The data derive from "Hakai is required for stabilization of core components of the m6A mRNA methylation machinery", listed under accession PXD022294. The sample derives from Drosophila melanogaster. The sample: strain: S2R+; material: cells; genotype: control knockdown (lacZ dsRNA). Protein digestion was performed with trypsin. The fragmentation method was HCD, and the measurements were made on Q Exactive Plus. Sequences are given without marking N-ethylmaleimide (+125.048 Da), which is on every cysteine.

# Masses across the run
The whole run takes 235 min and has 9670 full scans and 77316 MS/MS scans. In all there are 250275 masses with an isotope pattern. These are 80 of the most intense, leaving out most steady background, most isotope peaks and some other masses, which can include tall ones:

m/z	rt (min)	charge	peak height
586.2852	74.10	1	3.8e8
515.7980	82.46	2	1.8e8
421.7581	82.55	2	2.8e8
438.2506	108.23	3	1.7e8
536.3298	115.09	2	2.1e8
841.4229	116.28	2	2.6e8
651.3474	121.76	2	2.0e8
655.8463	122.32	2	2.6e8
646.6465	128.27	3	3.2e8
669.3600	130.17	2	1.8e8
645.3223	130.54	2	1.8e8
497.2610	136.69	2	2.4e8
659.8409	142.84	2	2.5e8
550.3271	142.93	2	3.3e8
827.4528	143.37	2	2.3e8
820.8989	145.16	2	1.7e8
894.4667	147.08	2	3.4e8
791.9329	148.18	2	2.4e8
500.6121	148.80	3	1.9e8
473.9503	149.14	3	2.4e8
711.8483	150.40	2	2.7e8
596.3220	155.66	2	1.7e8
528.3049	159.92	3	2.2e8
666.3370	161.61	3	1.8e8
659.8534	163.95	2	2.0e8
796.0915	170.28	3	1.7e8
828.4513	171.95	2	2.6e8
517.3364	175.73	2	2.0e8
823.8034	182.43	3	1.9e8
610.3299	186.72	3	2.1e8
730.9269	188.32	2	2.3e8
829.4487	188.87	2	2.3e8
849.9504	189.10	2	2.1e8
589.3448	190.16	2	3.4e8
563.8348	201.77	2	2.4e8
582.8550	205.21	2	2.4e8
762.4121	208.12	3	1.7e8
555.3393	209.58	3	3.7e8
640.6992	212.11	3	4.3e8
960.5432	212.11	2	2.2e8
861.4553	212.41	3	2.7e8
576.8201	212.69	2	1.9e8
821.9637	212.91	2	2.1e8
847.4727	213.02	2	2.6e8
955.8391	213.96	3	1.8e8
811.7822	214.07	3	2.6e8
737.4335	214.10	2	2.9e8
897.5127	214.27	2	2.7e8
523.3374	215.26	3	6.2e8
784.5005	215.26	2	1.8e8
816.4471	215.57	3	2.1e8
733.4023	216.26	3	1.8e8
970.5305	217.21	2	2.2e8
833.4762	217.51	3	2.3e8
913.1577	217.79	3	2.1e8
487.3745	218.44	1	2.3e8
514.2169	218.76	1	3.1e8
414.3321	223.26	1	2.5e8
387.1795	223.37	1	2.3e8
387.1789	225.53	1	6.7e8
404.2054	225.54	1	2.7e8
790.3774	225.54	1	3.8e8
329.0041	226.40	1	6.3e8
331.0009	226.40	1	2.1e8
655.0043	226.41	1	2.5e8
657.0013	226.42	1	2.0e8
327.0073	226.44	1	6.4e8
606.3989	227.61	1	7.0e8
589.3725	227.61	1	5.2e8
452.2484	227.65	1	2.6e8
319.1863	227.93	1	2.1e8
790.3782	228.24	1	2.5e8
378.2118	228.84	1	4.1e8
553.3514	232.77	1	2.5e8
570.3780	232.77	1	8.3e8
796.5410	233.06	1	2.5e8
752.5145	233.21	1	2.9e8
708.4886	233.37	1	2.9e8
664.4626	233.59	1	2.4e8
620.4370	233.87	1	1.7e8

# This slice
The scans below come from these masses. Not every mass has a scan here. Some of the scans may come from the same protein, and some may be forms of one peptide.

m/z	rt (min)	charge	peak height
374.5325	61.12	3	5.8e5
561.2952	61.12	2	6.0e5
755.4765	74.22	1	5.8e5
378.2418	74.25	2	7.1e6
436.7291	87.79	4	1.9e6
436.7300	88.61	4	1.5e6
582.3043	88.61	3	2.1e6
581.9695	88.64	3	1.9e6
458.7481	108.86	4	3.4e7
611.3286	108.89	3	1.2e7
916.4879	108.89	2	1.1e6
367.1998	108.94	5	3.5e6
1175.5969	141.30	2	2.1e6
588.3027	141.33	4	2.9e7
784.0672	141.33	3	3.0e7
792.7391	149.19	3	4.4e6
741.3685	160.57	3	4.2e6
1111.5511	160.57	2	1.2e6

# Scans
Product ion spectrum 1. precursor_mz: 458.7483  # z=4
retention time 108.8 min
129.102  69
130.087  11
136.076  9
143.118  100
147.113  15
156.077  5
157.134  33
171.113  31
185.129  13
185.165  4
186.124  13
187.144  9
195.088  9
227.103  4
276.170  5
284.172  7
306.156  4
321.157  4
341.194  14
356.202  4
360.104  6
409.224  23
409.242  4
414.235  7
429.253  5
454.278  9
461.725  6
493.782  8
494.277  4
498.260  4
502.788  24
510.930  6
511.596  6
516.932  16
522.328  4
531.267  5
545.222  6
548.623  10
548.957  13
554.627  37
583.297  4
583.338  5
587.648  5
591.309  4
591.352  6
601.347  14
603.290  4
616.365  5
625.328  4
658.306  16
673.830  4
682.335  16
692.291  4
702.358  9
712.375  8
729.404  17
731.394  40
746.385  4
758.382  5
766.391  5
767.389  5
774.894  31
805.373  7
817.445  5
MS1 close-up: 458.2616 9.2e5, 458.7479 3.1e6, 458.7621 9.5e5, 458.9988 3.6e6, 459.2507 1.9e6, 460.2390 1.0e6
Potential peptides:
1) AVLGKDEDFKQFIGHK [99%]
From: Bifunctional glutamate/proline--tRNA ligase (GluProRS, P28668)
Assignments: 129.102 is y1-H2O, 130.087 is y1-NH3, 143.118 is a2, 147.113 is y1, 171.113 is b2, 186.124 is int GK, 195.088 is int GH, 276.170 is int FK, 284.172 is y2, 341.194 is y3, 360.104 is int DED, 414.235 is int LGKD, 429.253 is y7²⁺, 454.278 is y4, 494.277 is y8-NH3²⁺, 502.788 is y8²⁺, 554.627 is y14³⁺, 587.648 is y15³⁺, 601.347 is y5, 673.830 is y11-NH3²⁺, 682.335 is y11²⁺, 712.375 is y6-NH3, 729.404 is y6, 766.391 is b14-NH3²⁺

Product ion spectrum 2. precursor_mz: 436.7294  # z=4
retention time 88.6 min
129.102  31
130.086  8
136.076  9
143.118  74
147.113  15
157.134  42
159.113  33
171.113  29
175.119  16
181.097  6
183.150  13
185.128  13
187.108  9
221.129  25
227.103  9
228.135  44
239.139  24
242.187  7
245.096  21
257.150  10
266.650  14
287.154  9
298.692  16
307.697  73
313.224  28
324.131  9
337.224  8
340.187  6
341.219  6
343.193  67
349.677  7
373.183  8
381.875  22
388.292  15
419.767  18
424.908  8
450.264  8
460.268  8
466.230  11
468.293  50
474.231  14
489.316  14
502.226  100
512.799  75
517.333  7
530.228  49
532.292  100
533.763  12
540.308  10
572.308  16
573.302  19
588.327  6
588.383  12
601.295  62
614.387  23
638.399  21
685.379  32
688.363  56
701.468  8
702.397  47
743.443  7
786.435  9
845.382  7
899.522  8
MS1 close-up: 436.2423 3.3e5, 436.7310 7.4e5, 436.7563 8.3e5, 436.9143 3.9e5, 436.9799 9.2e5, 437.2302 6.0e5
Potential peptides:
1) TRDEVPM(ox)LGDPELKK [99%]
From: Bifunctional glutamate/proline--tRNA ligase (GluProRS, P28668)
Assignments: 129.102 is y1-H2O, 130.086 is y1-NH3, 147.113 is y1, 298.692 is y5-H2O²⁺, 307.697 is y5²⁺, 340.187 is int PEL, 349.677 is b6²⁺, 373.183 is b3, 381.875 is y10³⁺, 388.292 is y3, 450.264 is y8²⁺, 474.231 is a4, 502.226 is b4, 517.333 is y4, 530.228 is int PM(ox)LGD, 540.308 is y10-CH4SO²⁺, 572.308 is y10²⁺, 573.302 is a5, 601.295 is b5, 614.387 is y5, 786.435 is y7, 845.382 is b7, 899.522 is y8

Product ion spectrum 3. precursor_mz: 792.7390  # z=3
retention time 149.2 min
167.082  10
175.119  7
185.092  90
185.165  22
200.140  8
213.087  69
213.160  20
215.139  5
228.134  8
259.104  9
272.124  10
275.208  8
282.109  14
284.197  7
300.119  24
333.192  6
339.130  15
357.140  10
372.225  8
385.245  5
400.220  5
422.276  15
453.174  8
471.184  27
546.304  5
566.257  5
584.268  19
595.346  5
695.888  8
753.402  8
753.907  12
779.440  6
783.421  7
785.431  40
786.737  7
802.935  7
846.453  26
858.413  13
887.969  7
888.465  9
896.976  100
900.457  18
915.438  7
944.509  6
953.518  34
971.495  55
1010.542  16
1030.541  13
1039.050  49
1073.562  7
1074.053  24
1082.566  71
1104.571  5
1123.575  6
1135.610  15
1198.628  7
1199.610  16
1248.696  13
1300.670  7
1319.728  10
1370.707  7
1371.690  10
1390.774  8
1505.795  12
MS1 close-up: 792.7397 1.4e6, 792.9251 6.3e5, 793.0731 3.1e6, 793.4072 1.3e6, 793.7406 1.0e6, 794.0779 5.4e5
Potential peptides:
1) (+26)-DASGNITSVDAALNLENKDFKK [80%]
From: Bifunctional glutamate/proline--tRNA ligase (GluProRS, P28668), if the peptide is right
Assignments: 185.092 is a2, 200.140 is int NI-CO, 213.087 is b2, 215.139 is int IT, 228.134 is int NI, 259.104 is int SGN, 272.124 is a3, 275.208 is y2, 282.109 is b3-H2O, 300.119 is b3, 339.130 is b4-H2O, 357.140 is b4, 422.276 is y3, 453.174 is b5-H2O, 471.184 is b5, 566.257 is b6-H2O, 584.268 is b6, 695.888 is y12²⁺, 753.402 is y13²⁺, 753.907 is y13²⁺ M+1, 779.440 is y6, 786.737 is precursor-H2O³⁺, 802.935 is y14²⁺, 846.453 is y15²⁺, 887.969 is y16-H2O²⁺, 888.465 is y16-NH3²⁺, 896.976 is y16²⁺, 944.509 is y17-H2O²⁺, 953.518 is y17²⁺, 1010.542 is y18²⁺, 1030.541 is y19-NH3²⁺, 1039.050 is y19²⁺, 1073.562 is y20-H2O²⁺, 1074.053 is y20-NH3²⁺, 1082.566 is y20²⁺, 1135.610 is y9, 1248.696 is y10, 1319.728 is y11, 1390.774 is y12, 1505.795 is y13

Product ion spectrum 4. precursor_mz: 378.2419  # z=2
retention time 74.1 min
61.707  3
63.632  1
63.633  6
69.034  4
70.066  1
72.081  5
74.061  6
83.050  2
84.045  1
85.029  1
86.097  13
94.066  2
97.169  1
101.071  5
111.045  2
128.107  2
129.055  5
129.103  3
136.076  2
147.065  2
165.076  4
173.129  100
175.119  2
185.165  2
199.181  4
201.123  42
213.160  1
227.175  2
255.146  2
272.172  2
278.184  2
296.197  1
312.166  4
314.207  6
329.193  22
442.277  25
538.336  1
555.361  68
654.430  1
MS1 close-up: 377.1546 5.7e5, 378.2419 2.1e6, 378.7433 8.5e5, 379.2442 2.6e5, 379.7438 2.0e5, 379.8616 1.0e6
Potential peptides:
1) TVLLGPR [99%]
From: Bifunctional glutamate/proline--tRNA ligase (GluProRS, P28668)
Assignments: 70.066 is Imm-P, 72.081 is Imm-V, 74.061 is a1, 86.097 is Imm-L/I, 173.129 is a2, 175.119 is y1, 185.165 is int VL-CO, 199.181 is int LL-CO, 201.123 is b2, 213.160 is int VL, 227.175 is int LL, 255.146 is y2-NH3, 272.172 is y2, 278.184 is y5²⁺, 296.197 is b3-H2O, 312.166 is y3-NH3, 314.207 is b3, 329.193 is y3, 442.277 is y4, 538.336 is y5-NH3, 555.361 is y5, 654.430 is y6

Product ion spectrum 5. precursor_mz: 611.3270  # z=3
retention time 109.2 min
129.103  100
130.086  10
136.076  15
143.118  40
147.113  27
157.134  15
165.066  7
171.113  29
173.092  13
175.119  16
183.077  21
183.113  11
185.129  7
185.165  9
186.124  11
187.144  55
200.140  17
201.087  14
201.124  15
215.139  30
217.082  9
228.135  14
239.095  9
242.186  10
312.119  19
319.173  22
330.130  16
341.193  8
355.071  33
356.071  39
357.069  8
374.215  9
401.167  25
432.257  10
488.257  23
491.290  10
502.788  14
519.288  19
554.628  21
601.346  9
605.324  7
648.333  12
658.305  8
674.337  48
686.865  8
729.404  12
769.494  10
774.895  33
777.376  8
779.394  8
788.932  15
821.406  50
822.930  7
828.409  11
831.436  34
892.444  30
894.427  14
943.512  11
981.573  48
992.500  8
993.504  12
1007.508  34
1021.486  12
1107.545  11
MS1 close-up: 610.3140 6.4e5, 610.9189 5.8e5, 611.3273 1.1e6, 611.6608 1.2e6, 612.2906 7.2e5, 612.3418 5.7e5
The same neutral mass as scan 1, at another charge and at about the same time. Recurring here: that scan's b2, y1, y3, y5, y6, y8²⁺ and y14³⁺.
Potential peptides:
1) AVLGKDEDFKQFIGHK [90%]
From: Bifunctional glutamate/proline--tRNA ligase (GluProRS, P28668)
Assignments: 129.103 is y1-H2O, 130.086 is y1-NH3, 143.118 is a2, 147.113 is y1, 171.113 is b2, 341.193 is y3, 502.788 is y8²⁺, 554.628 is y14³⁺, 601.346 is y5, 605.324 is precursor-H2O³⁺, 729.404 is y6, 822.930 is y14-NH3²⁺, 828.409 is b8, 831.436 is y14²⁺

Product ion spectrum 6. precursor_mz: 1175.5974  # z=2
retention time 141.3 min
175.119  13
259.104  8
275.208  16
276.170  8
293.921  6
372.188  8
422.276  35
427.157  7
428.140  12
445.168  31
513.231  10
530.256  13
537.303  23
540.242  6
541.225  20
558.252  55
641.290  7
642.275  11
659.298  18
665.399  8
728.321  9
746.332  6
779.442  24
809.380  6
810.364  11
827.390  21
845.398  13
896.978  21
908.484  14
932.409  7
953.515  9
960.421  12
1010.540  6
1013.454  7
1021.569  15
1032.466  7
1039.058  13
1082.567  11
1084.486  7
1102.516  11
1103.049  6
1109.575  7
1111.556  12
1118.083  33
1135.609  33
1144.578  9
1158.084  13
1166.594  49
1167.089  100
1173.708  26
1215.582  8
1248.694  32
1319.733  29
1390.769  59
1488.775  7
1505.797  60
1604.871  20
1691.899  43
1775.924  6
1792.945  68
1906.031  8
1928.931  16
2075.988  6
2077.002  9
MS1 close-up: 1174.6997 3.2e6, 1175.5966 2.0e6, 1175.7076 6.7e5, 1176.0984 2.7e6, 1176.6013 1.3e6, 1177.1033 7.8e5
Potential peptides:
1) DASGNITSVDAALNLENKDFKK [99%]
From: Bifunctional glutamate/proline--tRNA ligase (GluProRS, P28668)
Assignments: 259.104 is int SGN, 275.208 is y2, 276.170 is int FK, 372.188 is int ENK, 422.276 is y3, 427.157 is b5-H2O, 428.140 is b5-NH3, 445.168 is b5, 530.256 is a6, 537.303 is y4, 540.242 is b6-H2O, 541.225 is b6-NH3, 558.252 is b6, 641.290 is b7-H2O, 642.275 is b7-NH3, 659.298 is b7, 665.399 is y5, 728.321 is b8-H2O, 746.332 is b8, 779.442 is y6, 827.390 is b9-H2O, 845.398 is b9, 896.978 is y16²⁺, 908.484 is y7, 953.515 is y17²⁺, 960.421 is b10, 1010.540 is y18²⁺, 1013.454 is b11-H2O, 1021.569 is y8, 1039.058 is y19²⁺, 1082.567 is y20²⁺, 1084.486 is b12-H2O, 1109.575 is y21-NH3²⁺, 1118.083 is y21²⁺, 1135.609 is y9, 1166.594 is precursor-H2O²⁺, 1167.089 is precursor-NH3²⁺, 1215.582 is b13, 1248.694 is y10, 1319.733 is y11, 1390.769 is y12, 1488.775 is y13-NH3, 1505.797 is y13, 1604.871 is y14, 1691.899 is y15, 1775.924 is y16-NH3, 1792.945 is y16, 1906.031 is y17, 1928.931 is b19, 2075.988 is b20, 2077.002 is b20 M+1

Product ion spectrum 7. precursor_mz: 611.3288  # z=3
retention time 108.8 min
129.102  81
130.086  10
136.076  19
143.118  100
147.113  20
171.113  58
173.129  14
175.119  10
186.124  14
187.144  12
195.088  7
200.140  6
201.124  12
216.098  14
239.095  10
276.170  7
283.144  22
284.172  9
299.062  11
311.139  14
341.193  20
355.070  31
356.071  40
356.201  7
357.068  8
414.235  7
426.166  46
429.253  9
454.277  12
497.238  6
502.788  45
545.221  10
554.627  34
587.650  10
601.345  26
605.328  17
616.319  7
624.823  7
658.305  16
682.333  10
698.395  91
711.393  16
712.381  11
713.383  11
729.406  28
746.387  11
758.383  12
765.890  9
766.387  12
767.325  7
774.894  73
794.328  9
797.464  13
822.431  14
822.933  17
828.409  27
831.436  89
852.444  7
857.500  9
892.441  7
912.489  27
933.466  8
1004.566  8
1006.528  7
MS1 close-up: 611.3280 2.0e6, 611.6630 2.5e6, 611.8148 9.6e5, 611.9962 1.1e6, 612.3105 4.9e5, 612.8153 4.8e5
The same neutral mass as scan 1, at another charge and at about the same time. The peaks in common include that scan's y4, y5, y6, y7²⁺, y8²⁺, y11²⁺, y14³⁺ and y15³⁺.
Potential peptides:
1) AVLGKDEDFKQFIGHK [99%]
From: Bifunctional glutamate/proline--tRNA ligase (GluProRS, P28668)
Assignments: 129.102 is y1-H2O, 130.086 is y1-NH3, 143.118 is a2, 147.113 is y1, 171.113 is b2, 186.124 is int GK, 195.088 is int GH, 276.170 is int FK, 284.172 is y2, 341.193 is y3, 414.235 is int LGKD, 429.253 is y7²⁺, 454.277 is y4, 502.788 is y8²⁺, 554.627 is y14³⁺, 587.650 is y15³⁺, 601.345 is y5, 605.328 is precursor-H2O³⁺, 616.319 is b11²⁺, 624.823 is y10²⁺, 682.333 is y11²⁺, 712.381 is y6-NH3, 713.383 is b7, 729.406 is y6, 766.387 is b14-NH3²⁺, 822.431 is y14-H2O²⁺, 822.933 is y14-H2O²⁺ M+1, 828.409 is b8, 831.436 is y14²⁺, 857.500 is y7, 1004.566 is y8

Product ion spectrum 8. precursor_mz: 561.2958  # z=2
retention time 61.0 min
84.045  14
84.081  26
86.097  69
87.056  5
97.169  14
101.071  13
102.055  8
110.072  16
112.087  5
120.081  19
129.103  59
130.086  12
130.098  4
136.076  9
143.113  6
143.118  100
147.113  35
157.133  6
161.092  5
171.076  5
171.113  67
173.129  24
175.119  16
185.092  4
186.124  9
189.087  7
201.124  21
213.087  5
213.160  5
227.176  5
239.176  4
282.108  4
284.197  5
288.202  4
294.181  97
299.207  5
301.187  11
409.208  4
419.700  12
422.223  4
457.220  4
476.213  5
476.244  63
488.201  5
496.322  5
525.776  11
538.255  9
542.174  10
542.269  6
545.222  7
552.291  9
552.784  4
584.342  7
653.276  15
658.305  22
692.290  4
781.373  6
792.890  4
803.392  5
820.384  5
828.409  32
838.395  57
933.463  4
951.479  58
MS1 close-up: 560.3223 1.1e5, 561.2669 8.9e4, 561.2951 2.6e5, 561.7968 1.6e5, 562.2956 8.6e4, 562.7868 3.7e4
Relative to scan 5, this peptide measures about 710.38 Da lighter. Recurring here: scan 5's b2, b8 and y1. Shifted by that mass, divided by the ion's charge: scan 5's y14²⁺ to 476.244 (y8²⁺ here).
Potential peptides:
1) AVLGKDEDFK [99%]
From: Bifunctional glutamate/proline--tRNA ligase (GluProRS, P28668)
Assignments: 84.045 is Imm-E-H2O, 84.081 is Imm-K-NH3, 86.097 is Imm-L/I, 102.055 is Imm-E, 120.081 is Imm-F, 129.103 is y1-H2O, 130.086 is y1-NH3, 143.118 is a2, 147.113 is y1, 171.113 is b2, 186.124 is int GK, 213.160 is int VL, 284.197 is b3, 294.181 is y2, 299.207 is int LGK, 409.208 is y3, 419.700 is y7²⁺, 476.244 is y8²⁺, 488.201 is int KDED, 525.776 is y9²⁺, 538.255 is y4, 552.291 is precursor-H2O²⁺, 552.784 is precursor-NH3²⁺, 584.342 is b6, 653.276 is y5, 781.373 is y6, 820.384 is y7-H2O, 828.409 is b8, 838.395 is y7, 933.463 is y8-H2O, 951.479 is y8

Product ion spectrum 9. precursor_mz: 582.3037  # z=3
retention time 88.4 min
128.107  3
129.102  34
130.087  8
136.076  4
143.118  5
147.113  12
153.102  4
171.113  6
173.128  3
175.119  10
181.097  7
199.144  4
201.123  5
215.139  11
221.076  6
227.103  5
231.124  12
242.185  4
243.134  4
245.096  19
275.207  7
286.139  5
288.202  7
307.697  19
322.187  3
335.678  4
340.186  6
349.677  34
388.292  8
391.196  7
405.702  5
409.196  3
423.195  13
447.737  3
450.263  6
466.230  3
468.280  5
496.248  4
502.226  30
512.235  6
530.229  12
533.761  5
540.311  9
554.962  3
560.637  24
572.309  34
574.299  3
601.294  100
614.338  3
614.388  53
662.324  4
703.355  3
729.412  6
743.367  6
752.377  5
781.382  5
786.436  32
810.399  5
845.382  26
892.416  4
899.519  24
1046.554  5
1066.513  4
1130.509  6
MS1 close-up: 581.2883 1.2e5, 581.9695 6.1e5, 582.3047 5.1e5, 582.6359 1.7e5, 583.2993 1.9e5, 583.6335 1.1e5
Potential peptides:
1) TRDEVPM(ox)LGDPELKK isolated at M+1 [99%]
From: Bifunctional glutamate/proline--tRNA ligase (GluProRS, P28668)
Assignments: 129.102 is y1-H2O, 130.087 is y1-NH3, 143.118 is int LG-CO, 147.113 is y1, 171.113 is int LG, 215.139 is int EL-CO, 227.103 is int PE, 242.185 is int LK, 243.134 is int EL, 245.096 is int PM(ox), 275.207 is y2, 286.139 is int LGD, 307.697 is y5²⁺, 340.186 is int PEL, 349.677 is b6²⁺, 388.292 is y3, 423.195 is b7²⁺, 450.263 is y8²⁺, 468.280 is int PELK, 502.226 is b4, 530.229 is int PM(ox)LGD, 540.311 is y10-CH4SO²⁺, 560.637 is precursor-CH4SO³⁺, 572.309 is y10²⁺, 601.294 is b5, 614.388 is y5, 729.412 is y6, 781.382 is b7-CH4SO, 786.436 is y7, 845.382 is b7, 899.519 is y8, 1046.554 is y9, 1066.513 is b10-CH4SO, 1130.509 is b10

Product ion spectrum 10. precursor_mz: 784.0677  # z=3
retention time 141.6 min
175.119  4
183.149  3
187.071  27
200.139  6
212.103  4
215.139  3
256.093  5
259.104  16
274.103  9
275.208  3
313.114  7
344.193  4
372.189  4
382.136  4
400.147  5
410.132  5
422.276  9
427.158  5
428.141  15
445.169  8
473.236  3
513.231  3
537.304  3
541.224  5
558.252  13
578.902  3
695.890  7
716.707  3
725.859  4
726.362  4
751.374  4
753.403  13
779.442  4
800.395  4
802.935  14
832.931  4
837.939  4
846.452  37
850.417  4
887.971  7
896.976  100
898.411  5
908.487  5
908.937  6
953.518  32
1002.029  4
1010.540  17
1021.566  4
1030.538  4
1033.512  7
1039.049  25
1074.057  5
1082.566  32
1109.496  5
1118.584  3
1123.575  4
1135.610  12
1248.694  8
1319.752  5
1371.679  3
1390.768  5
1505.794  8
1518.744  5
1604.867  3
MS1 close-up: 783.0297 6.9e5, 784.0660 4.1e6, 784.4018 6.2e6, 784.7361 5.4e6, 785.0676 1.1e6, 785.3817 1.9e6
The same neutral mass as scan 6, in a different charge state and at about the same time. Recurring here: scan 6's y12, y13, y14, y16²⁺, y17²⁺, y18²⁺, y19²⁺ and y20²⁺.
Potential peptides:
1) DASGNITSVDAALNLENKDFKK [99%]
From: Bifunctional glutamate/proline--tRNA ligase (GluProRS, P28668)
Assignments: 187.071 is b2, 215.139 is int IT, 256.093 is b3-H2O, 259.104 is int SGN, 274.103 is b3, 275.208 is y2, 313.114 is b4-H2O, 372.189 is int ENK, 422.276 is y3, 427.158 is b5-H2O, 428.141 is b5-NH3, 445.169 is b5, 537.304 is y4, 541.224 is b6-NH3, 558.252 is b6, 695.890 is y12²⁺, 753.403 is y13²⁺, 779.442 is y6, 802.935 is y14²⁺, 837.939 is y15-NH3²⁺, 846.452 is y15²⁺, 887.971 is y16-H2O²⁺, 896.976 is y16²⁺, 908.487 is y7, 953.518 is y17²⁺, 1002.029 is y18-NH3²⁺, 1010.540 is y18²⁺, 1021.566 is y8, 1030.538 is y19-NH3²⁺, 1039.049 is y19²⁺, 1074.057 is y20-NH3²⁺, 1082.566 is y20²⁺, 1118.584 is y9-NH3, 1135.610 is y9, 1248.694 is y10, 1390.768 is y12, 1505.794 is y13, 1604.867 is y14

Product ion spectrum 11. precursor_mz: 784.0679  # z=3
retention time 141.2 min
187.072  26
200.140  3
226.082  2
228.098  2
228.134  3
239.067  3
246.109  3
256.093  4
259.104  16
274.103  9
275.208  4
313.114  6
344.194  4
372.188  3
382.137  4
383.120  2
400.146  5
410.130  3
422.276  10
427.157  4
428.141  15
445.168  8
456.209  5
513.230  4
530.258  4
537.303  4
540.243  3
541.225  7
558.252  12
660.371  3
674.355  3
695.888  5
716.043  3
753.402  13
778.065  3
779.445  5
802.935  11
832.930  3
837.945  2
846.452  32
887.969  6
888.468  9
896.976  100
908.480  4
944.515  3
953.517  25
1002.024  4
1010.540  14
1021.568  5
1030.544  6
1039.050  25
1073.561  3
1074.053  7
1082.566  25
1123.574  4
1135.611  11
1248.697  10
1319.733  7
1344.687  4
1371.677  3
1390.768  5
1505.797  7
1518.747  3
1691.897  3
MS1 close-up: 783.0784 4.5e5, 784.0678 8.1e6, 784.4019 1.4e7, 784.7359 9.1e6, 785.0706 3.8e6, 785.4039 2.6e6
The same precursor as scan 10 and at about the same time. The peaks in common include that scan's y13²⁺, y14²⁺, y15²⁺, y16²⁺, y17²⁺, y18²⁺, y19²⁺ and y20²⁺.
Potential peptides:
1) DASGNITSVDAALNLENKDFKK [99%]
From: Bifunctional glutamate/proline--tRNA ligase (GluProRS, P28668)
Assignments: 187.072 is b2, 200.140 is int NI-CO, 228.134 is int NI, 246.109 is a3, 256.093 is b3-H2O, 259.104 is int SGN, 274.103 is b3, 275.208 is y2, 313.114 is b4-H2O, 372.188 is int ENK, 422.276 is y3, 427.157 is b5-H2O, 428.141 is b5-NH3, 445.168 is b5, 530.258 is a6, 537.303 is y4, 540.243 is b6-H2O, 541.225 is b6-NH3, 558.252 is b6, 660.371 is y11²⁺, 695.888 is y12²⁺, 753.402 is y13²⁺, 778.065 is precursor-H2O³⁺, 779.445 is y6, 802.935 is y14²⁺, 837.945 is y15-NH3²⁺, 846.452 is y15²⁺, 887.969 is y16-H2O²⁺, 888.468 is y16-NH3²⁺, 896.976 is y16²⁺, 908.480 is y7, 944.515 is y17-H2O²⁺, 953.517 is y17²⁺, 1002.024 is y18-NH3²⁺, 1010.540 is y18²⁺, 1021.568 is y8, 1030.544 is y19-NH3²⁺, 1039.050 is y19²⁺, 1073.561 is y20-H2O²⁺, 1074.053 is y20-NH3²⁺, 1082.566 is y20²⁺, 1135.611 is y9, 1248.697 is y10, 1319.733 is y11, 1390.768 is y12, 1505.797 is y13, 1691.897 is y15

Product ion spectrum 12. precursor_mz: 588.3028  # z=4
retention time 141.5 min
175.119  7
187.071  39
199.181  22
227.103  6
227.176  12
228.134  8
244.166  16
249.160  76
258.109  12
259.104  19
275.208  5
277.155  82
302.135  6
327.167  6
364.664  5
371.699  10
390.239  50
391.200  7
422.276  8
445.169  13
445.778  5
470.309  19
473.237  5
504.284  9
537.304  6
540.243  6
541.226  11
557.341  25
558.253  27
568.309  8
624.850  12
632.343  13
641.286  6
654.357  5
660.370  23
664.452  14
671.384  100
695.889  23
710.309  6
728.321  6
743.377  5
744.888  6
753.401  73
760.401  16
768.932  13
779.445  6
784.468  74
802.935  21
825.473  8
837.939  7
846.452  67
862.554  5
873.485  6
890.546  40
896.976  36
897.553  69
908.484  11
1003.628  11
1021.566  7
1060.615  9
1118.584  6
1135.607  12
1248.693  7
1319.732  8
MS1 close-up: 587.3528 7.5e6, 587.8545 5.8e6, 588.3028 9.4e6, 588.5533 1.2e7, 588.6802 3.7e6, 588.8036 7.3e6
Same neutral mass as scan 11, in a different charge state and at about the same time. The peaks in common include scan 11's y10, y11, y11²⁺, y12²⁺, y13²⁺, y14²⁺, y15²⁺ and y16²⁺.
Potential peptides:
1) DASGNITSVDAALNLENKDFKK [99%]
From: Bifunctional glutamate/proline--tRNA ligase (GluProRS, P28668)
Assignments: 187.071 is b2, 258.109 is int DAA, 259.104 is int SGN, 275.208 is y2, 302.135 is int SVD, 422.276 is y3, 445.169 is b5, 537.304 is y4, 540.243 is b6-H2O, 541.226 is b6-NH3, 558.253 is b6, 568.309 is y9²⁺, 624.850 is y10²⁺, 641.286 is b7-H2O, 660.370 is y11²⁺, 695.889 is y12²⁺, 728.321 is b8-H2O, 744.888 is y13-NH3²⁺, 753.401 is y13²⁺, 779.445 is y6, 802.935 is y14²⁺, 837.939 is y15-NH3²⁺, 846.452 is y15²⁺, 896.976 is y16²⁺, 908.484 is y7, 1021.566 is y8, 1118.584 is y9-NH3, 1135.607 is y9, 1248.693 is y10, 1319.732 is y11
Likely interfering peptide: ILARPLPEIQQLM(ox)PK (3+, m/z 588.35): 227.176 is b2, 244.166 is y2, 391.200 is y3, 504.284 is y4, 632.343 is y5, 664.452 is b6, 760.401 is y6, 873.485 is y7, 890.546 is b8, 1003.628 is b9

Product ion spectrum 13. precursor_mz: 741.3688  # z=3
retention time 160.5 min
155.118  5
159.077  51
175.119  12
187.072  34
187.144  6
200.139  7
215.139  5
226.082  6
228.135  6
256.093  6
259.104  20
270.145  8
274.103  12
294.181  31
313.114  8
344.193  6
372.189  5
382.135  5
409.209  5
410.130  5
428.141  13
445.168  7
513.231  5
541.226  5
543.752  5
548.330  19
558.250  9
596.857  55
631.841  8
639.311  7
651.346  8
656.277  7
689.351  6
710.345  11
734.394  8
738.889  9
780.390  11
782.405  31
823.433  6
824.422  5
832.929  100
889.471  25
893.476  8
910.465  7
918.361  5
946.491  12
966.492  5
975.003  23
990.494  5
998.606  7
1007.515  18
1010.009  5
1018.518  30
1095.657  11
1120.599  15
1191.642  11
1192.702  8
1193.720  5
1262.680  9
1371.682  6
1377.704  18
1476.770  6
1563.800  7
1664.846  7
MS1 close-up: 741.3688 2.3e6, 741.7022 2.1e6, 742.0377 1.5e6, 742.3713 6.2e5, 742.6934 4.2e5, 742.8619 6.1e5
Relative to scan 6, this peptide measures about 128.10 Da lighter. Shared peaks include that scan's b5 and b6. Shifted by that mass: scan 6's y3 to 294.181 (y2 here), y4 to 409.209 (y3 here), y6 to 651.346 (y5 here), y7 to 780.390 (y6 here), y8 to 893.476 (y7 here).
Potential peptides:
1) DASGNITSVDAALNLENKDFK [99%]
From: Bifunctional glutamate/proline--tRNA ligase (GluProRS, P28668)
Assignments: 159.077 is a2, 187.072 is b2, 187.144 is int IT-CO, 200.139 is int NI-CO, 215.139 is int IT, 228.135 is int NI, 256.093 is b3-H2O, 259.104 is int SGN, 274.103 is b3, 294.181 is y2, 313.114 is b4-H2O, 372.189 is int ENK, 409.209 is y3, 428.141 is b5-NH3, 445.168 is b5, 541.226 is b6-NH3, 558.250 is b6, 631.841 is y11²⁺, 651.346 is y5, 689.351 is y12²⁺, 738.889 is y13²⁺, 780.390 is y6, 782.405 is y14²⁺, 824.422 is y15-NH3²⁺, 832.929 is y15²⁺, 889.471 is y16²⁺, 893.476 is y7, 946.491 is y17²⁺, 966.492 is y18-NH3²⁺, 975.003 is y18²⁺, 990.494 is y8-NH3, 1007.515 is y8, 1010.009 is y19-NH3²⁺, 1018.518 is y19²⁺, 1120.599 is y9, 1191.642 is y10, 1262.680 is y11, 1377.704 is y12, 1476.770 is y13, 1563.800 is y14, 1664.846 is y15

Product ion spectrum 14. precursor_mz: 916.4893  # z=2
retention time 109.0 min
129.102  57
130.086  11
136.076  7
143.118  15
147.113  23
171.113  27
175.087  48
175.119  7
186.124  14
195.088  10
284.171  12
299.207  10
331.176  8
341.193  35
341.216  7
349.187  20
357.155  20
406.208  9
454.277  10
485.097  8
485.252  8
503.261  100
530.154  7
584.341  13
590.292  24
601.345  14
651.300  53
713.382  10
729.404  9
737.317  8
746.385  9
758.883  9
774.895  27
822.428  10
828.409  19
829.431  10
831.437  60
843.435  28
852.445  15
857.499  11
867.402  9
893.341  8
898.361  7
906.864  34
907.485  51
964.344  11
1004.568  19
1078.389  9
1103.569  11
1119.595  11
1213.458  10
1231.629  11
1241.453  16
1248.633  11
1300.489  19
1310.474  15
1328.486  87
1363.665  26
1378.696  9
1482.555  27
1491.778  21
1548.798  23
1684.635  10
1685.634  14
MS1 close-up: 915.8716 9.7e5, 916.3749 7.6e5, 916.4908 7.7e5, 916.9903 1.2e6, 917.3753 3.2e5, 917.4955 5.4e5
Same neutral mass as scan 1, at another charge and at about the same time. The peaks in common include scan 1's b2, y1, y2, y3, y4, y5 and y6.
Potential peptides:
1) AVLGKDEDFKQFIGHK [99%]
From: Bifunctional glutamate/proline--tRNA ligase (GluProRS, P28668)
Assignments: 129.102 is y1-H2O, 130.086 is y1-NH3, 143.118 is a2, 147.113 is y1, 171.113 is b2, 186.124 is int GK, 195.088 is int GH, 284.171 is y2, 299.207 is int LGK, 341.193 is y3, 341.216 is b4, 454.277 is y4, 584.341 is b6, 601.345 is y5, 713.382 is b7, 729.404 is y6, 822.428 is y14-H2O²⁺, 828.409 is b8, 831.437 is y14²⁺, 843.435 is b15²⁺, 857.499 is y7, 907.485 is precursor-H2O²⁺, 1004.568 is y8, 1103.569 is b10, 1119.595 is y9, 1231.629 is b11, 1248.633 is y10, 1363.665 is y11, 1378.696 is b12, 1491.778 is b13, 1548.798 is b14

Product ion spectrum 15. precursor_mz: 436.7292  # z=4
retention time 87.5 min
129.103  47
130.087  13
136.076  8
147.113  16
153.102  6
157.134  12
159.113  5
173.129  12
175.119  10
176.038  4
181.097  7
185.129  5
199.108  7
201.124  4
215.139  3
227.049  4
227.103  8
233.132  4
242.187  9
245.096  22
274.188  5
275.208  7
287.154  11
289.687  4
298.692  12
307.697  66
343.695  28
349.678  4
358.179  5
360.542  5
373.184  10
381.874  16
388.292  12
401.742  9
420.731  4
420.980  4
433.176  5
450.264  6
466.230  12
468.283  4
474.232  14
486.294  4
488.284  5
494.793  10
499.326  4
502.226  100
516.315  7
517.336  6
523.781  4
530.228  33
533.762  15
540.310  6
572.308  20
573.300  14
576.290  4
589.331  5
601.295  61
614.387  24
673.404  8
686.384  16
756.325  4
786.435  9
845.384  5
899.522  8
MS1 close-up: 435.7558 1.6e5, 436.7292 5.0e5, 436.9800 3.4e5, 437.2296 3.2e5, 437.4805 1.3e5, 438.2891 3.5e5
Same precursor as scan 2. The peaks in common include that scan's y4, y5, y5²⁺, y7, y8, y8²⁺, y10²⁺ and y10³⁺.
Potential peptides:
1) TRDEVPM(ox)LGDPELKK [99%]
From: Bifunctional glutamate/proline--tRNA ligase (GluProRS, P28668)
Assignments: 129.103 is y1-H2O, 130.087 is y1-NH3, 147.113 is y1, 199.108 is int PE-CO, 227.103 is int PE, 242.187 is int LK, 245.096 is int PM(ox), 275.208 is y2, 298.692 is y5-H2O²⁺, 307.697 is y5²⁺, 349.678 is b6²⁺, 358.179 is int PM(ox)L, 373.184 is b3, 381.874 is y10³⁺, 388.292 is y3, 420.731 is precursor-CH4SO⁴⁺, 420.980 is precursor-CH4SO⁴⁺ M+1, 433.176 is int M(ox)LGD, 450.264 is y8²⁺, 468.283 is int PELK, 474.232 is a4, 499.326 is y4-H2O, 502.226 is b4, 517.336 is y4, 523.781 is y9²⁺, 530.228 is int PM(ox)LGD, 540.310 is y10-CH4SO²⁺, 572.308 is y10²⁺, 573.300 is a5, 601.295 is b5, 614.387 is y5, 786.435 is y7, 845.384 is b7, 899.522 is y8

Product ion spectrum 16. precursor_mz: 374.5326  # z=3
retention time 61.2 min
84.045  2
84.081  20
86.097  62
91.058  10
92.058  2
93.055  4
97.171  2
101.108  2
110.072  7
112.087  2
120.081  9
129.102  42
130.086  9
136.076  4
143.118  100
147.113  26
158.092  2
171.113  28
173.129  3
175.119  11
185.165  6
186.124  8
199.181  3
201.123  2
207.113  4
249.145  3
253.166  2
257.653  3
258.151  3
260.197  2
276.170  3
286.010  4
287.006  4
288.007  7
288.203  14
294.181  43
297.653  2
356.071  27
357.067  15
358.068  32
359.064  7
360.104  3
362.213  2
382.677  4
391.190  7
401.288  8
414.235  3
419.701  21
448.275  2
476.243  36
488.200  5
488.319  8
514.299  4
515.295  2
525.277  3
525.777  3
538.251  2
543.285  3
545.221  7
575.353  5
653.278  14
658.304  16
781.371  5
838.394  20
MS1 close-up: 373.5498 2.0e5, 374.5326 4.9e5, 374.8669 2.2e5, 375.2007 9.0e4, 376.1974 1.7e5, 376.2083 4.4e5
The same neutral mass as scan 8, in a different charge state and at about the same time. Shared peaks include scan 8's y2, y4, y5, y6, y7, y7²⁺, y8²⁺ and y9²⁺.
Potential peptides:
1) AVLGKDEDFK [99%]
From: Bifunctional glutamate/proline--tRNA ligase (GluProRS, P28668)
Assignments: 84.045 is Imm-E-H2O, 84.081 is Imm-K-NH3, 86.097 is Imm-L/I, 101.108 is Imm-K, 120.081 is Imm-F, 129.102 is y1-H2O, 130.086 is y1-NH3, 143.118 is a2, 147.113 is y1, 171.113 is b2, 186.124 is int GK, 276.170 is y2-H2O, 294.181 is y2, 360.104 is int DED, 382.677 is y6-NH3²⁺, 391.190 is y6²⁺, 414.235 is int LGKD, 419.701 is y7²⁺, 476.243 is y8²⁺, 488.200 is int KDED, 525.777 is y9²⁺, 538.251 is y4, 653.278 is y5, 781.371 is y6, 838.394 is y7

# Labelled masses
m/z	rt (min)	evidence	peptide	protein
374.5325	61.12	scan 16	AVLGKDEDFK	GluProRS
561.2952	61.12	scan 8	AVLGKDEDFK	GluProRS
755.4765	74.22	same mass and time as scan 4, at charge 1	TVLLGPR	GluProRS
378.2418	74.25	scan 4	TVLLGPR	GluProRS
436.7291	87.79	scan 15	TRDEVPM(ox)LGDPELKK	GluProRS
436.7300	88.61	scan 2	TRDEVPM(ox)LGDPELKK	GluProRS
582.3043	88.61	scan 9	TRDEVPM(ox)LGDPELKK isolated at M+1	GluProRS
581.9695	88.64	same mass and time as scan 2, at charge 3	TRDEVPM(ox)LGDPELKK	GluProRS
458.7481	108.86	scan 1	AVLGKDEDFKQFIGHK	GluProRS
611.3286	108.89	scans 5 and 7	AVLGKDEDFKQFIGHK	GluProRS
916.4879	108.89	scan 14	AVLGKDEDFKQFIGHK	GluProRS
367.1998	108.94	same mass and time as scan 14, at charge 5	AVLGKDEDFKQFIGHK	GluProRS
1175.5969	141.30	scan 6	DASGNITSVDAALNLENKDFKK	GluProRS
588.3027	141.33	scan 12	DASGNITSVDAALNLENKDFKK	GluProRS
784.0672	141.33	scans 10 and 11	DASGNITSVDAALNLENKDFKK	GluProRS
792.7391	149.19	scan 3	(+26)-DASGNITSVDAALNLENKDFKK (uncertain)	GluProRS, if the peptide is right
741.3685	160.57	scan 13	DASGNITSVDAALNLENKDFK	GluProRS
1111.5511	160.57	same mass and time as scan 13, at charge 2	DASGNITSVDAALNLENKDFK	GluProRS

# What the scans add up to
- Scans 1, 2, 4, 5, 6, 7, 8, 9, 10, 11, 12, 13, 14, 15 and 16: 6 peptides of Bifunctional glutamate/proline--tRNA ligase (GluProRS, P28668). These scans cover residues 549-555, 588-609 and 640-670 of its 1714 residues. Scan 3 may belong here too.